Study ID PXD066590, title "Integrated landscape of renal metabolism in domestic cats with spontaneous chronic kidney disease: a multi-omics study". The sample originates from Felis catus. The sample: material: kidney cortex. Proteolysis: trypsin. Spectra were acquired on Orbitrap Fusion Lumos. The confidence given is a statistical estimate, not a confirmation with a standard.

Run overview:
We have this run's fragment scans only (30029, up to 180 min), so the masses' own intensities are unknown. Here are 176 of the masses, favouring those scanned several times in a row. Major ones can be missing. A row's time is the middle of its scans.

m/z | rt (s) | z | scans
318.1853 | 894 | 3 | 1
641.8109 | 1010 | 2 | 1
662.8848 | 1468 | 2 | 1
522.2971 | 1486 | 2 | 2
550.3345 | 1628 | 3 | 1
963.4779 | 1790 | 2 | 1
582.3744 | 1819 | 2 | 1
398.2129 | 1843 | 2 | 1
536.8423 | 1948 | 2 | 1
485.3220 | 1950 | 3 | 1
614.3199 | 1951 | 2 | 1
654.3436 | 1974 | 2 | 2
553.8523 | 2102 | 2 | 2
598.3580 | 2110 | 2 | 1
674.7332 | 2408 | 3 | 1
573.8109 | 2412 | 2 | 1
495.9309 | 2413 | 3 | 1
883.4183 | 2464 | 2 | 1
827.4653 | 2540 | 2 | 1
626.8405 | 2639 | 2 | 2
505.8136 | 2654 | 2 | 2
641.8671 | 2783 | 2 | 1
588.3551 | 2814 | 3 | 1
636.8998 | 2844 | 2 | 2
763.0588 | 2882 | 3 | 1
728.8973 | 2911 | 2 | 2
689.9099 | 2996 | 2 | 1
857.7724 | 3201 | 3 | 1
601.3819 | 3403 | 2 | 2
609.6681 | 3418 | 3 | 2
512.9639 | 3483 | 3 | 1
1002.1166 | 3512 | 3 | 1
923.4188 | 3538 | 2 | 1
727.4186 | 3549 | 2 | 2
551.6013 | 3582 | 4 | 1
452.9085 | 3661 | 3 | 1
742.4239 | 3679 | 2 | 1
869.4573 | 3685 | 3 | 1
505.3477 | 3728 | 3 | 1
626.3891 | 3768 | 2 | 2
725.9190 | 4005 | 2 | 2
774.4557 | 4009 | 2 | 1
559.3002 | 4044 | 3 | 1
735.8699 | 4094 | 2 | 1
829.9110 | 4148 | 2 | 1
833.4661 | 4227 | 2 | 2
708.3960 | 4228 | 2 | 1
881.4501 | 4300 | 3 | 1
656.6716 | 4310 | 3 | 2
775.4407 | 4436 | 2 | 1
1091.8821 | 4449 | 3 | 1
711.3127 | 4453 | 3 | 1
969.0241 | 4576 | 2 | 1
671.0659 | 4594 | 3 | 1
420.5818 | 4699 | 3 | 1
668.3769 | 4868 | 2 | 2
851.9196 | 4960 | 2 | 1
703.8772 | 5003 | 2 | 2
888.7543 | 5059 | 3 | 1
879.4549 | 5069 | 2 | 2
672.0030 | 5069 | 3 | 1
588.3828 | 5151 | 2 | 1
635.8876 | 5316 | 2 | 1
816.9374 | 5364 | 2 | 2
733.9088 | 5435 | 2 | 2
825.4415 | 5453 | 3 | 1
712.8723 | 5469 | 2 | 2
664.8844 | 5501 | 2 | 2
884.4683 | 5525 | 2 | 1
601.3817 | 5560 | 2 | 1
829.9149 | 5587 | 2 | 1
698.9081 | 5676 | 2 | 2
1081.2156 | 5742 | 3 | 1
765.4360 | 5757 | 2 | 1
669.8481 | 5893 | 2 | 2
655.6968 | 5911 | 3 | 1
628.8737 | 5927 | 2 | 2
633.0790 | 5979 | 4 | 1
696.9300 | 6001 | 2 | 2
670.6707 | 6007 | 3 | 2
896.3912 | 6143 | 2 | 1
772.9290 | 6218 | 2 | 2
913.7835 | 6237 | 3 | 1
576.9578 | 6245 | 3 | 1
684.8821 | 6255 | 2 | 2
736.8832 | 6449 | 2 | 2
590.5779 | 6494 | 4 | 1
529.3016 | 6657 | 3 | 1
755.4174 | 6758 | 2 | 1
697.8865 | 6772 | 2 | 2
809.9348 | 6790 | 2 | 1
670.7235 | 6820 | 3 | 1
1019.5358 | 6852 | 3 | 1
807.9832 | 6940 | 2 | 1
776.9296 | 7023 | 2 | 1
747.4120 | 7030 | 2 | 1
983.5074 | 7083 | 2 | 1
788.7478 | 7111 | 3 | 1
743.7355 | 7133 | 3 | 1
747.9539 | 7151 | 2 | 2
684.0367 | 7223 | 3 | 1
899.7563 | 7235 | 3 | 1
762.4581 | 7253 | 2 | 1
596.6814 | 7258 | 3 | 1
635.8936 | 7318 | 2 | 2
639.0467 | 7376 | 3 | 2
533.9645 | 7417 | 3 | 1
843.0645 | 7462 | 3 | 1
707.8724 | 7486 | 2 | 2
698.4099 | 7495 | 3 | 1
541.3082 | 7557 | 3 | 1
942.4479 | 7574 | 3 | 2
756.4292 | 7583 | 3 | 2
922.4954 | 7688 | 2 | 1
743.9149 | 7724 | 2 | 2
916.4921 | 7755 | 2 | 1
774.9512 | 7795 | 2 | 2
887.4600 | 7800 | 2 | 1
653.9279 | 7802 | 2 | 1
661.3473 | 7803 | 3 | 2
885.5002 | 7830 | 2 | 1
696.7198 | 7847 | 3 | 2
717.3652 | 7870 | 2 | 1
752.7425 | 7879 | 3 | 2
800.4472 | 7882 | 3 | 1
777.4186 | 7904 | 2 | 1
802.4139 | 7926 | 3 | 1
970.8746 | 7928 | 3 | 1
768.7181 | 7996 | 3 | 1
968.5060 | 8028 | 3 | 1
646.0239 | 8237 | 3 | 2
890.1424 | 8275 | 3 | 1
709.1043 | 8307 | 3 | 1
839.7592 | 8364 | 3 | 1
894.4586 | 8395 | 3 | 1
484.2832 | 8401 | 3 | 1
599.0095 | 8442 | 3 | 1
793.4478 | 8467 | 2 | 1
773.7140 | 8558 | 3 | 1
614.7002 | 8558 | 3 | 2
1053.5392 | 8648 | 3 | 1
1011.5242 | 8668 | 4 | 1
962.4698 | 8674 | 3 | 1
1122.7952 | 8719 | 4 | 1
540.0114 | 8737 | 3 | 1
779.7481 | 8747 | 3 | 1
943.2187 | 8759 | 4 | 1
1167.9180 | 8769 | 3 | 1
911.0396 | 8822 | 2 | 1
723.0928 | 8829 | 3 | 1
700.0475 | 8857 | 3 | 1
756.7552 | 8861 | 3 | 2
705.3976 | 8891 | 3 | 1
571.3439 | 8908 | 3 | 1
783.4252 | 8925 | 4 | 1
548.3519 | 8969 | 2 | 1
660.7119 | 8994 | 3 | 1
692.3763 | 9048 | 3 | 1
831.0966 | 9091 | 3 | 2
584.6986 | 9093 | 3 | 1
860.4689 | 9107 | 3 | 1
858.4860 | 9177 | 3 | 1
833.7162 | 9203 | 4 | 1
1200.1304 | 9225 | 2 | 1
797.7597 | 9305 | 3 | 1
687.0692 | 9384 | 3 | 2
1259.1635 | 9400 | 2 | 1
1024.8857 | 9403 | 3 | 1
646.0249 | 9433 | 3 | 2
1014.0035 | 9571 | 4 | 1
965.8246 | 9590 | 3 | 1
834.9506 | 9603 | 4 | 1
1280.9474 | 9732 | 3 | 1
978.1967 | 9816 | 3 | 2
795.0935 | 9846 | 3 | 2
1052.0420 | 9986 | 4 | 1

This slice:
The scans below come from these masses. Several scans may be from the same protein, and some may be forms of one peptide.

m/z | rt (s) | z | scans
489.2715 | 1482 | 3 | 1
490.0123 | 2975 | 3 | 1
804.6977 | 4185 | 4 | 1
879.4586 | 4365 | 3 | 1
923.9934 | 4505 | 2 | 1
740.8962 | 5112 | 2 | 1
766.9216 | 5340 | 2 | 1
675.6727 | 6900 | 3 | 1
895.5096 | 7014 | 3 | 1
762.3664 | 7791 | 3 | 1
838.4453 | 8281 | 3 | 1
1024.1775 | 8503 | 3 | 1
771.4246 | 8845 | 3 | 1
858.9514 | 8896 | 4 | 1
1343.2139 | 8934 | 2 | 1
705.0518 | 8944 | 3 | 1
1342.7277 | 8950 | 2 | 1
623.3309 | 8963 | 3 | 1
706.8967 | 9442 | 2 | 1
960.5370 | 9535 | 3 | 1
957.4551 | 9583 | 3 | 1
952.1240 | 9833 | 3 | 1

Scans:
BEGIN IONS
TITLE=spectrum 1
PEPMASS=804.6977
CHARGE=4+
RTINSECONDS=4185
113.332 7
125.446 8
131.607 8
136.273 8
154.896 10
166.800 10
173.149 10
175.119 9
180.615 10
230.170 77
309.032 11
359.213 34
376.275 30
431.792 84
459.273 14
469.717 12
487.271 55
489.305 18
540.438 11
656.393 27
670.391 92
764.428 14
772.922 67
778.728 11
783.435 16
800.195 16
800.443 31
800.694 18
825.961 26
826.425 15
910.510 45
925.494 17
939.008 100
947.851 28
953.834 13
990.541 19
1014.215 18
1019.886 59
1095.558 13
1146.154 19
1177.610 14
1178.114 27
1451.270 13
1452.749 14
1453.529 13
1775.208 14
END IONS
Suggested sequence: [TMT6plex]-EQPQNVGK[TMT6plex]PEVAC[Carbamidomethyl]TLEDK[TMT6plex]EK[TMT6plex] [0.90]
Source protein: Transcription elongation factor A protein-like 4 (TCEAL4, A0ABI7Z2L5)
Ion assignments:
230.170,tag ion
359.213,b1
376.275,y1
431.792,y3^2
459.273,a2
487.271,b2
489.305,y4^2
670.391,b8^2
764.428,y14^3
783.435,b10^2
800.195,parent-18^4
800.443,parent-17^4
800.694,parent-17^4 iso1
825.961,y10^2
826.425,b5
910.510,y18^3
925.494,b6
939.008,y12^2
1146.154,y14^2
1177.610,b17^2
1178.114,b17^2 iso1

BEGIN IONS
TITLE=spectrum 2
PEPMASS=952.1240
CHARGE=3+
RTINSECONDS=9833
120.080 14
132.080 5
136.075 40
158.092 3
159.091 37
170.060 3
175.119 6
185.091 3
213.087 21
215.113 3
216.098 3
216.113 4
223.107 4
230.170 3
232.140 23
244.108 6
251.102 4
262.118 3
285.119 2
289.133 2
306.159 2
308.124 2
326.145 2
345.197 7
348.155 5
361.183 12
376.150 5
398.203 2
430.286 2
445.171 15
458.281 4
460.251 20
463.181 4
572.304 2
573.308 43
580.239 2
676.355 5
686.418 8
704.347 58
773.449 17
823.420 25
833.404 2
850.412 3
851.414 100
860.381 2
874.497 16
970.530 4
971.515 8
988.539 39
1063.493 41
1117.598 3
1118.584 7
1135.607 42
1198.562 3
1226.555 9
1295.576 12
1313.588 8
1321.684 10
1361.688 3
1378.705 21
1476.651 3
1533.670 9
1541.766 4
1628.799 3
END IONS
Suggested sequence: [TMT6plex]-DLDMFPDYSYGWFNTSLIVEGR [0.99]
Source protein: D-amino-acid oxidase (DAO, A0ABI8ACL7)
Ion assignments:
120.080,immonium F
136.075,immonium Y
158.092,y1-17
159.091,immonium W
175.119,y1
185.091,int(PD-28)
213.087,int(PD)
215.113,y2-17
216.098,int(NT)
216.113,int(GW-28)
223.107,int(YS-28)
230.170,tag ion
232.140,y2
244.108,int(GW)
251.102,int(YS)
262.118,int(FN)
308.124,int(SYG)
345.197,b1
361.183,y3
376.150,int(PDY)
430.286,a2
458.281,b2
460.251,y4
463.181,int(PDYS)
573.308,b3
676.355,a4
686.418,y6
704.347,b4
773.449,y7
823.420,a5
833.404,b5-18
851.414,b5
874.497,y8
970.530,y9-18
971.515,y9-17
988.539,y9
1063.493,b7
1117.598,y10-18
1118.584,y10-17
1135.607,y10
1198.562,a8
1226.555,b8
1295.576,b9-18
1313.588,b9
1321.684,y11
1361.688,y12-17
1378.705,y12
1476.651,b10
1533.670,b11
1541.766,y13
1628.799,y14

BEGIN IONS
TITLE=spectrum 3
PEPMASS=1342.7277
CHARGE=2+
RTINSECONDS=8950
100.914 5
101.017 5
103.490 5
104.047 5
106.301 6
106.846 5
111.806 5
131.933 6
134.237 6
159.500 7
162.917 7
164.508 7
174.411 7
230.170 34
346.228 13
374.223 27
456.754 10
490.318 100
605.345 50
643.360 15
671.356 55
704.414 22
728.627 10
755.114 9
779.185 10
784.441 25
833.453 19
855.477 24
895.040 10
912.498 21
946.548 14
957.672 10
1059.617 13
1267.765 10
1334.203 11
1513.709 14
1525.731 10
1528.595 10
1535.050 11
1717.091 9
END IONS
Suggested sequence: [TMT6plex]-GSPAELAGLEDEDIIIEVNGGK[TMT6plex] [0.90]
Source protein: PDZ domain-containing protein (PDZK1, A0ABI7ZKX1)
Ion assignments:
230.170,tag ion
346.228,a2
374.223,b2
490.318,y3
643.360,a5
671.356,b5
784.441,b6
855.477,b7
912.498,b8
1334.203,parent-17^2
1513.709,b13

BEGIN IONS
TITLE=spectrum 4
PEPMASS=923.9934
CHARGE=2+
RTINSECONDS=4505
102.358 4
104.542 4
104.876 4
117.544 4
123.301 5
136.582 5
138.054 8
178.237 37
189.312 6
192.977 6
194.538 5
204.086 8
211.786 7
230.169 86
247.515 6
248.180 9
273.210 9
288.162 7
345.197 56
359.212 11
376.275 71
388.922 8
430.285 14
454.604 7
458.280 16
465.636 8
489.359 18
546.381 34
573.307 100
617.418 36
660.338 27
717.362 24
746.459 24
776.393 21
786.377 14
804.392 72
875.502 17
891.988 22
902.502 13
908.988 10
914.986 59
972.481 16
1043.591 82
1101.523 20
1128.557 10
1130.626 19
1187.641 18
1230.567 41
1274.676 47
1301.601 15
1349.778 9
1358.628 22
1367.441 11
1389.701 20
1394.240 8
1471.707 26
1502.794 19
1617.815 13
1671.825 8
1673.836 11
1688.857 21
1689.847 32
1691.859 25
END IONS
Suggested sequence: [TMT6plex]-DIDSGSPAEEAGLK[TMT6plex] [0.99]
Source protein: PDZ domain-containing protein (PDZK1, A0ABI7ZKX1)
Ion assignments:
230.169,tag ion
345.197,b1
376.275,y1
430.285,a2
458.280,b2
489.359,y2
546.381,y3
573.307,b3
617.418,y4
660.338,b4
717.362,b5
746.459,y5
776.393,a6
786.377,b6-18
804.392,b6
875.502,y6
914.986,parent-18^2
972.481,b8
1043.591,y8
1101.523,b9
1130.626,y9
1187.641,y10
1230.567,b10
1274.676,y11
1301.601,b11
1358.628,b12
1389.701,y12
1471.707,b13
1502.794,y13

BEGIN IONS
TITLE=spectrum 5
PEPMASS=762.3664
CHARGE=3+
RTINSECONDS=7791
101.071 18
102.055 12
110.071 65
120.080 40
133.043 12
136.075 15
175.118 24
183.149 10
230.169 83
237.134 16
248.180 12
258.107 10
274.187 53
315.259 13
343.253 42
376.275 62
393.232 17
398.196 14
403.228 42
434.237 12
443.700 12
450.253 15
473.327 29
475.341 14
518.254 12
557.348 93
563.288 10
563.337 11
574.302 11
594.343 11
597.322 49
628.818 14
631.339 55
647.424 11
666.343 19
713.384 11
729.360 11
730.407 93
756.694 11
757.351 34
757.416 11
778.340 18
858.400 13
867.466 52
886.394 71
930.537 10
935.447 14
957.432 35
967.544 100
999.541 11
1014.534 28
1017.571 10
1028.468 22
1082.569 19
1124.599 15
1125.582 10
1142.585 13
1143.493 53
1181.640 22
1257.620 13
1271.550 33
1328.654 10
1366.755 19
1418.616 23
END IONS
Suggested sequence: [TMT6plex]-YGFC[Carbamidomethyl]EAADQFHVLDEVR [0.99]
Source protein: Complement C8 gamma chain (C8G, A0ABI8AH58)
Ion assignments:
101.071,immonium Q
102.055,immonium E
110.071,immonium H
120.080,immonium F
133.043,immonium C(cam)
136.075,immonium Y
175.118,y1
230.169,tag ion
237.134,int(HV)
258.107,int(AAD)
274.187,y2
393.232,b1
403.228,y3
434.237,y7^2
450.253,b2
518.254,y4
563.288,y9-17^2
597.322,b3
631.339,y5
713.384,y6-17
729.360,a4
730.407,y6
756.694,parent-17^3
757.351,b4
778.340,b11^2
858.400,a5
867.466,y7
886.394,b5
957.432,b6
1014.534,y8
1028.468,b7
1142.585,y9
1143.493,b8
1257.620,y10
1271.550,b9
1328.654,y11
1418.616,b10

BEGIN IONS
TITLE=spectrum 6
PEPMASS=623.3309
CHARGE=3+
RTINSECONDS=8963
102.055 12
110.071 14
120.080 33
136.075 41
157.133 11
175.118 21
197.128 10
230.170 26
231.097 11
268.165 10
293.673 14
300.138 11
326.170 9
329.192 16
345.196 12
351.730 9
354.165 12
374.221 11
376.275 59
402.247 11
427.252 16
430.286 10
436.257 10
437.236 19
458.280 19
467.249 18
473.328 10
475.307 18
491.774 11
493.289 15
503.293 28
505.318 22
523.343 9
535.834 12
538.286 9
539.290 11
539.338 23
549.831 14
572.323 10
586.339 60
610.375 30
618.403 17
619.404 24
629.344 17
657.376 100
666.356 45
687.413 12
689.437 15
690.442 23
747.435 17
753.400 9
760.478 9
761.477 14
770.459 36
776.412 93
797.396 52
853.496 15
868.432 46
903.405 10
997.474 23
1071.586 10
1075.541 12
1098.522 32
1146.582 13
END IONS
Suggested sequence: [TMT6plex]-DLQALTEAMYTNLR [0.99]
Source protein: Prostacyclin synthase (PTGIS, A0ABI7XVQ9)
Ion assignments:
102.055,immonium E
136.075,immonium Y
175.118,y1
230.170,tag ion
231.097,int(TE)
345.196,b1
402.247,y3
430.286,a2
458.280,b2
503.293,y4
586.339,b3
657.376,b4
666.356,y5
770.459,b5
797.396,y6
853.496,b6-18
868.432,y7
997.474,y8
1071.586,b8
1098.522,y9

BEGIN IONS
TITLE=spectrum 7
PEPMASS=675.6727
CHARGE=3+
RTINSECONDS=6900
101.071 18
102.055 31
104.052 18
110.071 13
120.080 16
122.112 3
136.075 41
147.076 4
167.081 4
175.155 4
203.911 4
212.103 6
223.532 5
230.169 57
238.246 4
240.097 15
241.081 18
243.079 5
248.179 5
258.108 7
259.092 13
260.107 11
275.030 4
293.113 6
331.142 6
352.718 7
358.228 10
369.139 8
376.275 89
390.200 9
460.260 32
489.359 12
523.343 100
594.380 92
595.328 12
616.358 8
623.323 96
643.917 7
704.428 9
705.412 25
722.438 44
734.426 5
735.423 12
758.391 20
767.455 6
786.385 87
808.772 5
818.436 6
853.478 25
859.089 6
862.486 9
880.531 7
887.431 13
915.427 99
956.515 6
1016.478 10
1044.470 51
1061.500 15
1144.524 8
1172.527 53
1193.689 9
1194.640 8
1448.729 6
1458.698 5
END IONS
Suggested sequence: [TMT6plex]-TEYYEEQMQAFK[TMT6plex] [0.99]
Source protein: Complement component C9 (C9, A0ABI8A5A3)
Ion assignments:
101.071,immonium Q
102.055,immonium E
104.052,immonium M
120.080,immonium F
136.075,immonium Y
230.169,tag ion
240.097,int(EQ-18)
241.081,int(EE-18)
258.108,int(EQ)
259.092,int(EE)
260.107,int(QM)
293.113,int(EY)
331.142,int(MQA)
376.275,y1
460.260,b2
523.343,y2
594.380,y3
595.328,a3
623.323,b3
704.428,y4-18
705.412,y4-17
722.438,y4
758.391,a4
786.385,b4
853.478,y5
887.431,a5
915.427,b5
1016.478,a6
1044.470,b6
1172.527,b7

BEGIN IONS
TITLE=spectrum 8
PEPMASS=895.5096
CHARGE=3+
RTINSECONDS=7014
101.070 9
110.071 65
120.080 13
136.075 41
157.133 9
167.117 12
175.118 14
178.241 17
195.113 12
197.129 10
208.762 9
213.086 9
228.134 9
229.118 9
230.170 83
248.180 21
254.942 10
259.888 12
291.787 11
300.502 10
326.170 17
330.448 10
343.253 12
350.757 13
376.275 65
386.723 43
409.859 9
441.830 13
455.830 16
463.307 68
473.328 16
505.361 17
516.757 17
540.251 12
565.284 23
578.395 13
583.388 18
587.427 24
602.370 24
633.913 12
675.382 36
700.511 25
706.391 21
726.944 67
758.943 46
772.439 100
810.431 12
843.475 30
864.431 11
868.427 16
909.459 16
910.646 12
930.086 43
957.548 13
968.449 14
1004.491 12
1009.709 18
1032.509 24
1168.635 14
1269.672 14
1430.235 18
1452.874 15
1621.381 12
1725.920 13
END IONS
Suggested sequence: [TMT6plex]-K[TMT6plex]IPIVSSM[Oxidation]ADPLDAPPDSK[TMT6plex] [0.99]
Source protein: PDZ domain-containing protein (PDZK1, A0ABI7ZKX1)
Ion assignments:
230.170,tag ion
326.170,int(DPL)
350.757,b2^2
376.275,y1
386.723,y5^2
455.830,b4^2
463.307,y2
505.361,b5^2
583.388,b7-18^2
587.427,b1
675.382,y4
700.511,b2
758.943,b10^2
772.439,y5
843.475,y6
910.646,b4
1009.709,b5
1168.635,y9
1452.874,b10-64

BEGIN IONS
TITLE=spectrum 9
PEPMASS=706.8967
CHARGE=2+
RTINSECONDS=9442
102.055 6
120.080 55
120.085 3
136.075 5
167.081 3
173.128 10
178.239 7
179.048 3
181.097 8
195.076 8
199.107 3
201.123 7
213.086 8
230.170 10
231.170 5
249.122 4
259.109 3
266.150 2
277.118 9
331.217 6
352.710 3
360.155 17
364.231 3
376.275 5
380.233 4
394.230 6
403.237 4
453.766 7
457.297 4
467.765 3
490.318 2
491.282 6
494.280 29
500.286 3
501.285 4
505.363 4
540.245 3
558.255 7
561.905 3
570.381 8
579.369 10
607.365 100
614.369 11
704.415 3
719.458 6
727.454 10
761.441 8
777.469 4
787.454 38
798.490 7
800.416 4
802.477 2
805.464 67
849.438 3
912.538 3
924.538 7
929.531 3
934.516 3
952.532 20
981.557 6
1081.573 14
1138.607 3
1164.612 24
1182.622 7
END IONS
Suggested sequence: [TMT6plex]-TYLPTFETVI [0.99]
Source protein: Ectonucleotide pyrophosphatase/phosphodiesterase family member 3 (ENPP3, A0ABI7XG65)
Ion assignments:
102.055,immonium E
120.080,immonium F
136.075,immonium Y
173.128,int(TV-28)
181.097,int(PT-18)
199.107,int(PT)
201.123,int(TV)
230.170,tag ion
231.170,y2
249.122,int(TF)
259.109,int(FE-18)
277.118,int(FE)
331.217,b1
494.280,b2
579.369,a3
607.365,b3
704.415,b4
777.469,a5
787.454,b5-18
805.464,b5
924.538,a6
934.516,b6-18
952.532,b6
1081.573,b7
1164.612,b8-18
1182.622,b8

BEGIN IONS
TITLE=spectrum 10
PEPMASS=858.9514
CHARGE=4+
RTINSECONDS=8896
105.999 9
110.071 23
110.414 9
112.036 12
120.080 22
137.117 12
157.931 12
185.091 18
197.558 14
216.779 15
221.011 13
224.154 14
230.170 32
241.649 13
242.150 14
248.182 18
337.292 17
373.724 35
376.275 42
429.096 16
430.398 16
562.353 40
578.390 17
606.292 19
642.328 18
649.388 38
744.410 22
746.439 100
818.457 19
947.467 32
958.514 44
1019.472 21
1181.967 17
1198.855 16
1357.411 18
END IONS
Suggested sequence: VHSPNAANVGLALVSGYNLFHEAIPDPSWK[TMT6plex] [0.90]
Source protein: D-amino-acid oxidase (DAO, A0ABI8ACL7)
Ion assignments:
110.071,immonium H
120.080,immonium F
185.091,int(SP)
230.170,tag ion
242.150,int(GLA)
373.724,y4^2
376.275,y1
562.353,y2
606.292,b6
649.388,y3
744.410,b16^2
746.439,y4
947.467,b10
958.514,y6

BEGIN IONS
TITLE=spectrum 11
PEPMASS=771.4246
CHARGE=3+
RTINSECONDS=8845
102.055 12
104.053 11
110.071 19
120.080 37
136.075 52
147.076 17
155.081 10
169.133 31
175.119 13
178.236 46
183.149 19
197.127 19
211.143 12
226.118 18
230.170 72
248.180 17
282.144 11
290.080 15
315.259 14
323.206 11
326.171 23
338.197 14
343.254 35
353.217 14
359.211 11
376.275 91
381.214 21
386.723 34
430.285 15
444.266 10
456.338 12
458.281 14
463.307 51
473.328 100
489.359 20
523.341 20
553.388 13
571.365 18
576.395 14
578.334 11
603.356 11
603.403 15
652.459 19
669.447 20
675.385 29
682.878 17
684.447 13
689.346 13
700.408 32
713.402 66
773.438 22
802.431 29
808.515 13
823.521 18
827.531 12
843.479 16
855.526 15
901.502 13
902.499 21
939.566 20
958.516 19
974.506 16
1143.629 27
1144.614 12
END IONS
Suggested sequence: [TMT6plex]-IPIVSSMADPLDAPPDSK[TMT6plex] picked at isotope +1 [0.99]
Source protein: PDZ domain-containing protein (PDZK1, A0ABI7ZKX1)
Ion assignments:
104.053,immonium M
230.170,tag ion
315.259,a1
326.171,int(DPL)
338.197,y4^2
343.254,b1
376.275,y1
386.723,y5^2
463.307,y2
553.388,b3
578.334,y3
652.459,b4
675.385,y4
808.515,b6-18
843.479,y6
1143.629,b9

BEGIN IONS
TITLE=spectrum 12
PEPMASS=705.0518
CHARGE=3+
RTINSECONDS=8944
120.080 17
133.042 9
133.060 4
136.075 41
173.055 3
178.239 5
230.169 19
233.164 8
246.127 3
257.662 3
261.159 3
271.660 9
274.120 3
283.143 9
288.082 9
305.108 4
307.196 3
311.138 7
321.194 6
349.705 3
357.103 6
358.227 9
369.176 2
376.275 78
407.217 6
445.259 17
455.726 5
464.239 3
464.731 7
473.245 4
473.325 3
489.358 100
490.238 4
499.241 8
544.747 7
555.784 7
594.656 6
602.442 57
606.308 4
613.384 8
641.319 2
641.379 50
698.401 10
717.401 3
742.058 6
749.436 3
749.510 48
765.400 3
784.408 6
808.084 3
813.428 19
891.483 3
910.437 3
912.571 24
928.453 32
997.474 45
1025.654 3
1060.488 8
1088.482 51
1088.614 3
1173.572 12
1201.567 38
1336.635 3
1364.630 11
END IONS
Suggested sequence: [TMT6plex]-QSPVGDDC[Carbamidomethyl]LYFLLK[TMT6plex] [0.99]
Source protein: Nicotinamide N-methyltransferase (NNMT, A0ABI7ZDY4)
Ion assignments:
120.080,immonium F
133.042,immonium C(cam)
136.075,immonium Y
173.055,int(GD)
230.169,tag ion
233.164,int(FL-28)
246.127,int(C[Carbamidomethyl]L-28)
261.159,int(FL)
274.120,int(C[Carbamidomethyl]L)
283.143,int(YF-28)
288.082,int(GDD)
311.138,int(YF)
358.227,b1
369.176,int(PVGD)
376.275,y1
445.259,b2
489.358,y2
602.442,y3
613.384,a4
641.379,b4
698.401,b5
749.510,y4
813.428,b6
910.437,b7-18
912.571,y5
928.453,b7
1025.654,y6
1060.488,a8
1088.482,b8
1173.572,a9
1201.567,b9
1336.635,a10
1364.630,b10

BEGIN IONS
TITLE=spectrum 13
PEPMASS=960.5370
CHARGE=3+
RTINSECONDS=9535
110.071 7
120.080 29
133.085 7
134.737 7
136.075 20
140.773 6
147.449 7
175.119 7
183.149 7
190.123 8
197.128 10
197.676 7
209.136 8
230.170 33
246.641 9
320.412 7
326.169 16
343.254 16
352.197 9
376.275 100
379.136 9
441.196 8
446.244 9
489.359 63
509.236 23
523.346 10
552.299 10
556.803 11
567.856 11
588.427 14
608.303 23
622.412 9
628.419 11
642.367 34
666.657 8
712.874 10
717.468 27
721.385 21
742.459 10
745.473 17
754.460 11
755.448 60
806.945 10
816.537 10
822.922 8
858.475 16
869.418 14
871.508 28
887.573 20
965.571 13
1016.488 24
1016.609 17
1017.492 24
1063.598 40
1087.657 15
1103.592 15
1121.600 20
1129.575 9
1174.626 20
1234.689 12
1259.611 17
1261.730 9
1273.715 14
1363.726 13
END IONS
Suggested sequence: [TMT6plex]-LVSVNEYSLENTTLAEAVEVLK[TMT6plex] [0.99]
Source protein: PATJ crumbs cell polarity complex component (PATJ, A0ABI7ZVG1)
Ion assignments:
136.075,immonium Y
230.170,tag ion
343.254,b1
376.275,y1
489.359,y2
588.427,y3
628.419,b4
717.468,y4
742.459,b5
816.537,y5
871.508,b6
887.573,y6
1016.609,y7
1087.657,y8
1103.592,b8-18
1121.600,b8
1234.689,b9
1363.726,b10

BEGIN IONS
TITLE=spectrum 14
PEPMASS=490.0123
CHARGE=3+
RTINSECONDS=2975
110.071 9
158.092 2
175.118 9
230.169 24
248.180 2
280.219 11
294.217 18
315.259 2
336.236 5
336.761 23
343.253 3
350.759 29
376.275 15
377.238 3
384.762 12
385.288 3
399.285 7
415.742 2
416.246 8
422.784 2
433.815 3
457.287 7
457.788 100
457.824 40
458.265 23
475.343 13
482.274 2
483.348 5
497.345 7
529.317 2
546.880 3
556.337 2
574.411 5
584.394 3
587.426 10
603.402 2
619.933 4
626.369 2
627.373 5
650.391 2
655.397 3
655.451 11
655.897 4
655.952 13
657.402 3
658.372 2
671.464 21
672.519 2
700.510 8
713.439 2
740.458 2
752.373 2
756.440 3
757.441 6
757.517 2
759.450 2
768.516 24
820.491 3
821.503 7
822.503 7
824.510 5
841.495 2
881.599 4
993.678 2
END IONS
Suggested sequence: [TMT6plex]-K[TMT6plex]LPPVVK[TMT6plex] [0.99]
Source protein: PDZ domain-containing protein (PDZK1, A0ABI7ZKX1)
Ion assignments:
230.169,tag ion
294.217,b1^2
336.236,y4^2
350.759,b2^2
376.275,y1
384.762,y5^2
399.285,b3^2
475.343,y2
497.345,b5^2
546.880,b6^2
574.411,y3
587.426,b1
671.464,y4
672.519,a2
700.510,b2
768.516,y5
881.599,y6
993.678,b5

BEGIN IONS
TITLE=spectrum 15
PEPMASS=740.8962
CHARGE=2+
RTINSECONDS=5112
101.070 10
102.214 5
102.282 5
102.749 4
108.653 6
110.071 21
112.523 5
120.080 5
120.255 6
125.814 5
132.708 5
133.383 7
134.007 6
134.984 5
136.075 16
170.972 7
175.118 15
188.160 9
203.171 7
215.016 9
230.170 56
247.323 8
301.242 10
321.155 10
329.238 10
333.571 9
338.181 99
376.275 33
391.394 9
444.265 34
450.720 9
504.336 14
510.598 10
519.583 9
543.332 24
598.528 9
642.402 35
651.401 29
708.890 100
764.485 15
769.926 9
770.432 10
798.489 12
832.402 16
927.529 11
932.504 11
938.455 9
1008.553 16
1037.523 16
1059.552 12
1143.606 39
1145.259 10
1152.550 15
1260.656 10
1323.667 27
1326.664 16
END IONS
Suggested sequence: [TMT6plex]-VDVVVGETDYR [0.99]
Source protein: Complement C8 gamma chain (C8G, A0ABI8AH58)
Ion assignments:
136.075,immonium Y
175.118,y1
230.170,tag ion
301.242,a1
321.155,y2-17
329.238,b1
338.181,y2
444.265,b2
543.332,b3
642.402,b4
798.489,b6
927.529,b7
938.455,y8
1037.523,y9
1143.606,b9
1152.550,y10

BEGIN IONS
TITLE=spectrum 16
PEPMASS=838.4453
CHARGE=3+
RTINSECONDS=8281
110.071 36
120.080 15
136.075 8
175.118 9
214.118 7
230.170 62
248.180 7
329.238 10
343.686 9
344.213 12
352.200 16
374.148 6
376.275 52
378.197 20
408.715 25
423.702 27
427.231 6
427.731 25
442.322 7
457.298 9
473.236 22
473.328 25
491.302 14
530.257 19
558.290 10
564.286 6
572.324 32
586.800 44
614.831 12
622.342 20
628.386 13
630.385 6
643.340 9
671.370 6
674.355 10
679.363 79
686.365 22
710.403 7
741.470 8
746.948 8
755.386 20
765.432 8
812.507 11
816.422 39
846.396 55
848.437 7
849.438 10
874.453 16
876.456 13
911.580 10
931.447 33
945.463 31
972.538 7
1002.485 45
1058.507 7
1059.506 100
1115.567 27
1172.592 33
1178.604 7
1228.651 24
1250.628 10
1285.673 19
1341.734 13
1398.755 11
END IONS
Suggested sequence: [TMT6plex]-NLDNC[Carbamidomethyl]VNIILLADHGMDK[TMT6plex] [0.99]
Source protein: Ectonucleotide pyrophosphatase/phosphodiesterase family member 3 (ENPP3, A0ABI7XG65)
Ion assignments:
110.071,immonium H
214.118,int(VN)
230.170,tag ion
344.213,b1
374.148,int(NC[Carbamidomethyl]V)
376.275,y1
408.715,y5^2
457.298,b2
491.302,y2
558.290,y8^2
572.324,b3
614.831,y9^2
622.342,y3
671.370,y10^2
679.363,y4
686.365,b4
816.422,y5
846.396,b5
931.447,y6
945.463,b6
1002.485,y7
1059.506,b7
1115.567,y8
1172.592,b8
1228.651,y9
1285.673,b9
1341.734,y10
1398.755,b10

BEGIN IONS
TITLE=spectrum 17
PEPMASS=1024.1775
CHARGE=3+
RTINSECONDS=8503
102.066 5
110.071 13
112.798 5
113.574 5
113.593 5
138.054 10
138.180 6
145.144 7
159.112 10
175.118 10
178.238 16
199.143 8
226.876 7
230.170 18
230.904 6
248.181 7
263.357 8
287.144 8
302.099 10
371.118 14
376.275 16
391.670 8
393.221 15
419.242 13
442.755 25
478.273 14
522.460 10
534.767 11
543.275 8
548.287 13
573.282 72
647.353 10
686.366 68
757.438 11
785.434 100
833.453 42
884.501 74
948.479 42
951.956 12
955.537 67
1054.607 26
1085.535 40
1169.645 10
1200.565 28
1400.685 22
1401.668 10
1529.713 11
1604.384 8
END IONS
Suggested sequence: [TMT6plex]-NNDLVVAVN[Deamidated]GESVESLDHDSVVEMIR [0.90]
Source protein: PDZ domain-containing protein (PDZK1, A0ABI7ZKX1)
Ion assignments:
110.071,immonium H
175.118,y1
199.143,int(VV)
230.170,tag ion
302.099,int(N[Deamidated]GE)
419.242,y3
543.275,y9^2
548.287,y4
573.282,b3
647.353,y5
686.366,b4
757.438,a5
785.434,b5
833.453,y7
884.501,b6
948.479,y8
955.537,b7
1054.607,b8
1085.535,y9
1200.565,y10
1400.685,y12
1529.713,y13

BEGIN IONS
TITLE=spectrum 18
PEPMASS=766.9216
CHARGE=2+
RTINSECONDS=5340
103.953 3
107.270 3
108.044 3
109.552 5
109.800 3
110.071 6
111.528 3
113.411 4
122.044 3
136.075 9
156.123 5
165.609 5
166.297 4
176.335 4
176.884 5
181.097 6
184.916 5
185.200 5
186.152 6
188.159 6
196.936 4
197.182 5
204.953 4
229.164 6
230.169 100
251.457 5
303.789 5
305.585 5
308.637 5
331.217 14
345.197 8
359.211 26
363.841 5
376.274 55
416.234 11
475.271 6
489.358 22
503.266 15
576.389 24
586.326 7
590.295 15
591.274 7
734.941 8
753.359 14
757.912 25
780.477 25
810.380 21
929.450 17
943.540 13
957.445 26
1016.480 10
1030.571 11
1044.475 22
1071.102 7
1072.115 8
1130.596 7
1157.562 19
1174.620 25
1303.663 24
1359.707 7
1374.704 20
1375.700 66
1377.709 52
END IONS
Suggested sequence: [TMT6plex]-EGSSYGFSLK[TMT6plex] [0.99]
Source protein: PDZ domain-containing protein (PDZK1, A0ABI7ZKX1)
Ion assignments:
136.075,immonium Y
230.169,tag ion
331.217,a1
359.211,b1
376.274,y1
416.234,b2
475.271,a3
489.358,y2
503.266,b3
576.389,y3
590.295,b4
753.359,b5
757.912,parent-18^2
780.477,y5
810.380,b6
929.450,a7
943.540,y6
957.445,b7
1016.480,a8
1030.571,y7
1044.475,b8
1157.562,b9
1174.620,y9

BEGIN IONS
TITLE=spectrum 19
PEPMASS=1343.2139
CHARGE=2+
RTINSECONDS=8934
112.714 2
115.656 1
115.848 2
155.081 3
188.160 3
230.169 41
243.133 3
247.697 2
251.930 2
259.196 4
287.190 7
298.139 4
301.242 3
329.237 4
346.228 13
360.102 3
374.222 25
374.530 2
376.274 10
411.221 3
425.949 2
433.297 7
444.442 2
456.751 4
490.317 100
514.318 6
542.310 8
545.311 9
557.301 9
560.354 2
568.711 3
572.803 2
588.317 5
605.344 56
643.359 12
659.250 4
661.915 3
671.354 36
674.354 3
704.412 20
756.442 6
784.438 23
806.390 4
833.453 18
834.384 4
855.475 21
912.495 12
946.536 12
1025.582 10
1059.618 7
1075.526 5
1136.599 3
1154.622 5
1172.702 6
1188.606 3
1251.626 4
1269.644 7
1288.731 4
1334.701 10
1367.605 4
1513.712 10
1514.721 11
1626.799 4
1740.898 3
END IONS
Against scan 3, this peptide measures about 0.97 Da heavier. Shared peaks include that scan's b2, b5, b6, b7, b8, b13 and y3.
Suggested sequence: [TMT6plex]-GSPAELAGLEDEDIIIEVN[Deamidated]GGK[TMT6plex] [0.99]
Source protein: PDZ domain-containing protein (PDZK1, A0ABI7ZKX1)
Ion assignments:
230.169,tag ion
243.133,int(EL)
259.196,a1
287.190,b1
298.139,int(PAE)
346.228,a2
360.102,int(DED)
374.222,b2
376.274,y1
411.221,int(PAEL)
433.297,y2
490.317,y3
514.318,a4
542.310,b4
588.317,y4-17
605.344,y4
643.359,a5
671.354,b5
704.412,y5
756.442,a6
784.438,b6
833.453,y6
855.475,b7
912.495,b8
946.536,y7
1025.582,b9
1059.618,y8
1154.622,b10
1172.702,y9
1251.626,b11-18
1269.644,b11
1334.701,parent-17^2
1513.712,b13
1514.721,b13 iso1
1626.799,b14

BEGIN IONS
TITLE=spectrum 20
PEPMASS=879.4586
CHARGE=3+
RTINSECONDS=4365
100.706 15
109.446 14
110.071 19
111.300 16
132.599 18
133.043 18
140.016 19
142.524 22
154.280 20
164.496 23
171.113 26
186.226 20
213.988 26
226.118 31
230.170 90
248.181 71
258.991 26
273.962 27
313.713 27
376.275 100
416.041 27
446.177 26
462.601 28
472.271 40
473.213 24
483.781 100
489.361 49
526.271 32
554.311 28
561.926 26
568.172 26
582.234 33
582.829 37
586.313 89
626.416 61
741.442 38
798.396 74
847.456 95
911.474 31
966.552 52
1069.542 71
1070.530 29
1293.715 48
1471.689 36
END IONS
Suggested sequence: not identified

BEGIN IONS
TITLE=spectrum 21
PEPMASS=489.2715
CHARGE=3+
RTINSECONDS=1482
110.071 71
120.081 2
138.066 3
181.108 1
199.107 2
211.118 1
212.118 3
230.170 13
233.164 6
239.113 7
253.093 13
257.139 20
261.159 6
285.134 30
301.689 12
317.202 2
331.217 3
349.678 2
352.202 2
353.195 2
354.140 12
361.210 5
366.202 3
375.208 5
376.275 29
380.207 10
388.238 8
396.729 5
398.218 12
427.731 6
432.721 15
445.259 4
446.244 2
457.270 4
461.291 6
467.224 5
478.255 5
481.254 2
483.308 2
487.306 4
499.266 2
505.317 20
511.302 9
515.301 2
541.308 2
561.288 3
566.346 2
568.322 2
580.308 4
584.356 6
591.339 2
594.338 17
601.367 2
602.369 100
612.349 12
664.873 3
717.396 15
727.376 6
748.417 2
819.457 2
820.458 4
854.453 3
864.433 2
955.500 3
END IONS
Suggested sequence: HFIITHDPEK[TMT6plex] [0.99]
Source protein: D-amino-acid oxidase (DAO, A0ABI8ACL7)
Ion assignments:
110.071,immonium H
120.081,immonium F
211.118,int(TH-28)
230.170,tag ion
233.164,int(FI-28)
239.113,int(TH)
253.093,int(HD)
257.139,a2
261.159,int(FI)
285.134,b2
301.689,y3^2
354.140,int(THD)
366.202,b6-18^2
375.208,b6^2
376.275,y1
380.207,b3-18
398.218,b3
427.731,y5^2
432.721,b7^2
467.224,int(ITHD)
478.255,y6^2
483.308,a4
487.306,y2-18
505.317,y2
511.302,b4
584.356,y3-18
591.339,y8^2
594.338,b5-18
602.369,y3
612.349,b5
664.873,y9^2
717.396,y4
854.453,y5
864.433,b7
955.500,y6

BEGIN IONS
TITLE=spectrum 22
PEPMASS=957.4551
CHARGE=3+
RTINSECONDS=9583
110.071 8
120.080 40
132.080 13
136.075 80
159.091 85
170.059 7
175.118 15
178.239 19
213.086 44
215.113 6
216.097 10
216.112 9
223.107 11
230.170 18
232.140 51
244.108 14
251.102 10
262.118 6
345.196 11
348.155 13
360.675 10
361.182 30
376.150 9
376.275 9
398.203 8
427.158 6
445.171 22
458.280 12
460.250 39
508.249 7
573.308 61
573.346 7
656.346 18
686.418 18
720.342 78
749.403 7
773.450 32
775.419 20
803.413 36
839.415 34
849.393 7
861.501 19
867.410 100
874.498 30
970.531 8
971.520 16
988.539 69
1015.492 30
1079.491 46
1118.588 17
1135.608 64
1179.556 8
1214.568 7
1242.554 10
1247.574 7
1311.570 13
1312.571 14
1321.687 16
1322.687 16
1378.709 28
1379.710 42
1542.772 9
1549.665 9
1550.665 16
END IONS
Against scan 2, this peptide measures about 15.99 Da heavier. The peaks in common include scan 2's y4, y6, y7, y8, y9, y10, y11 and y12. Shifted by that mass: scan 2's b4 to 720.342, b5 to 867.410, b7 to 1079.491, b8 to 1242.554, b11 to 1549.665.
Suggested sequence: [TMT6plex]-DLDM[Oxidation]FPDYSYGWFNTSLIVEGR [0.99]
Source protein: D-amino-acid oxidase (DAO, A0ABI8ACL7)
Ion assignments:
120.080,immonium F
136.075,immonium Y
159.091,immonium W
175.118,y1
213.086,int(PD)
215.113,y2-17
216.097,int(NT)
216.112,int(GW-28)
223.107,int(YS-28)
230.170,tag ion
232.140,y2
244.108,int(GW)
251.102,int(YS)
262.118,int(FN)
345.196,b1
361.182,y3
376.150,int(LDM[Oxidation])
458.280,b2
460.250,y4
573.308,b3
656.346,b4-64
686.418,y6
720.342,b4
773.450,y7
803.413,b5-64
839.415,a5
849.393,b5-18
867.410,b5
874.498,y8
970.531,y9-18
971.520,y9-17
988.539,y9
1015.492,b7-64
1079.491,b7
1118.588,y10-17
1135.608,y10
1242.554,b8
1311.570,b9-18
1312.571,b9-18 iso1
1321.687,y11
1322.687,y11 iso1
1378.709,y12
1379.710,y12 iso1
1549.665,b11
1550.665,b11 iso1

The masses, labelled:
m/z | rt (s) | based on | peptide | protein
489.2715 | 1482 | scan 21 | HFIITHDPEK[TMT6plex] | DAO
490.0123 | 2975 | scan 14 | [TMT6plex]-K[TMT6plex]LPPVVK[TMT6plex] | PDZK1
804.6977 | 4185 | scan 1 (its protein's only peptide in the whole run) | [TMT6plex]-EQPQNVGK[TMT6plex]PEVAC[Carbamidomethyl]TLEDK[TMT6plex]EK[TMT6plex] | TCEAL4 (rests on one peptide)
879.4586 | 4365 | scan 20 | no label | -
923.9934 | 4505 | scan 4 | [TMT6plex]-DIDSGSPAEEAGLK[TMT6plex] | PDZK1
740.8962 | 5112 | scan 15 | [TMT6plex]-VDVVVGETDYR | C8G
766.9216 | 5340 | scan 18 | [TMT6plex]-EGSSYGFSLK[TMT6plex] | PDZK1
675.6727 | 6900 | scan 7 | [TMT6plex]-TEYYEEQMQAFK[TMT6plex] | Complement component C9 (A0ABI8A5A3)
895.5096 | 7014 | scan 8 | [TMT6plex]-K[TMT6plex]IPIVSSM[Oxidation]ADPLDAPPDSK[TMT6plex] | PDZK1
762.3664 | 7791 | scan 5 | [TMT6plex]-YGFC[Carbamidomethyl]EAADQFHVLDEVR | C8G
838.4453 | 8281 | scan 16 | [TMT6plex]-NLDNC[Carbamidomethyl]VNIILLADHGMDK[TMT6plex] | ENPP3
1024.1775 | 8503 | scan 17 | [TMT6plex]-NNDLVVAVN[Deamidated]GESVESLDHDSVVEMIR | PDZK1
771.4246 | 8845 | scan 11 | [TMT6plex]-IPIVSSMADPLDAPPDSK[TMT6plex] picked at isotope +1 | PDZK1
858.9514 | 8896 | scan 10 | VHSPNAANVGLALVSGYNLFHEAIPDPSWK[TMT6plex] | DAO
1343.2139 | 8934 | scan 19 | [TMT6plex]-GSPAELAGLEDEDIIIEVN[Deamidated]GGK[TMT6plex] | PDZK1
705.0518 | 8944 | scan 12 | [TMT6plex]-QSPVGDDC[Carbamidomethyl]LYFLLK[TMT6plex] | NNMT
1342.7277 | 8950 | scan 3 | [TMT6plex]-GSPAELAGLEDEDIIIEVNGGK[TMT6plex] | PDZK1
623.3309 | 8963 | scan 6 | [TMT6plex]-DLQALTEAMYTNLR | PTGIS
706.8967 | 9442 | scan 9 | [TMT6plex]-TYLPTFETVI | ENPP3
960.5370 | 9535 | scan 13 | [TMT6plex]-LVSVNEYSLENTTLAEAVEVLK[TMT6plex] | PATJ
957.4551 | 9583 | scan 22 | [TMT6plex]-DLDM[Oxidation]FPDYSYGWFNTSLIVEGR | DAO
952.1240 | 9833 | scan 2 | [TMT6plex]-DLDMFPDYSYGWFNTSLIVEGR | DAO

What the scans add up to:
- Scans 2, 10, 21 and 22: 3 peptides of D-amino-acid oxidase (DAO, A0ABI8ACL7). These scans cover residues 79-108, 121-142 and 312-321 of its 447 residues.
- Scans 3, 4, 8, 11, 14, 17, 18 and 19: 7 peptides of PDZ domain-containing protein (PDZK1, A0ABI7ZKX1). These scans cover residues 193-199, 216-225, 345-384, 482-503 and 540-558 of its 592 residues.
- Scans 5 and 15: 2 peptides of Complement C8 gamma chain (C8G, A0ABI8AH58). These scans cover residues 188-198 and 250-266 of its 267 residues.
- Scans 9 and 16: 2 peptides of Ectonucleotide pyrophosphatase/phosphodiesterase family member 3 (ENPP3, A0ABI7XG65). These scans cover residues 360-377 and 865-874 of its 874 residues.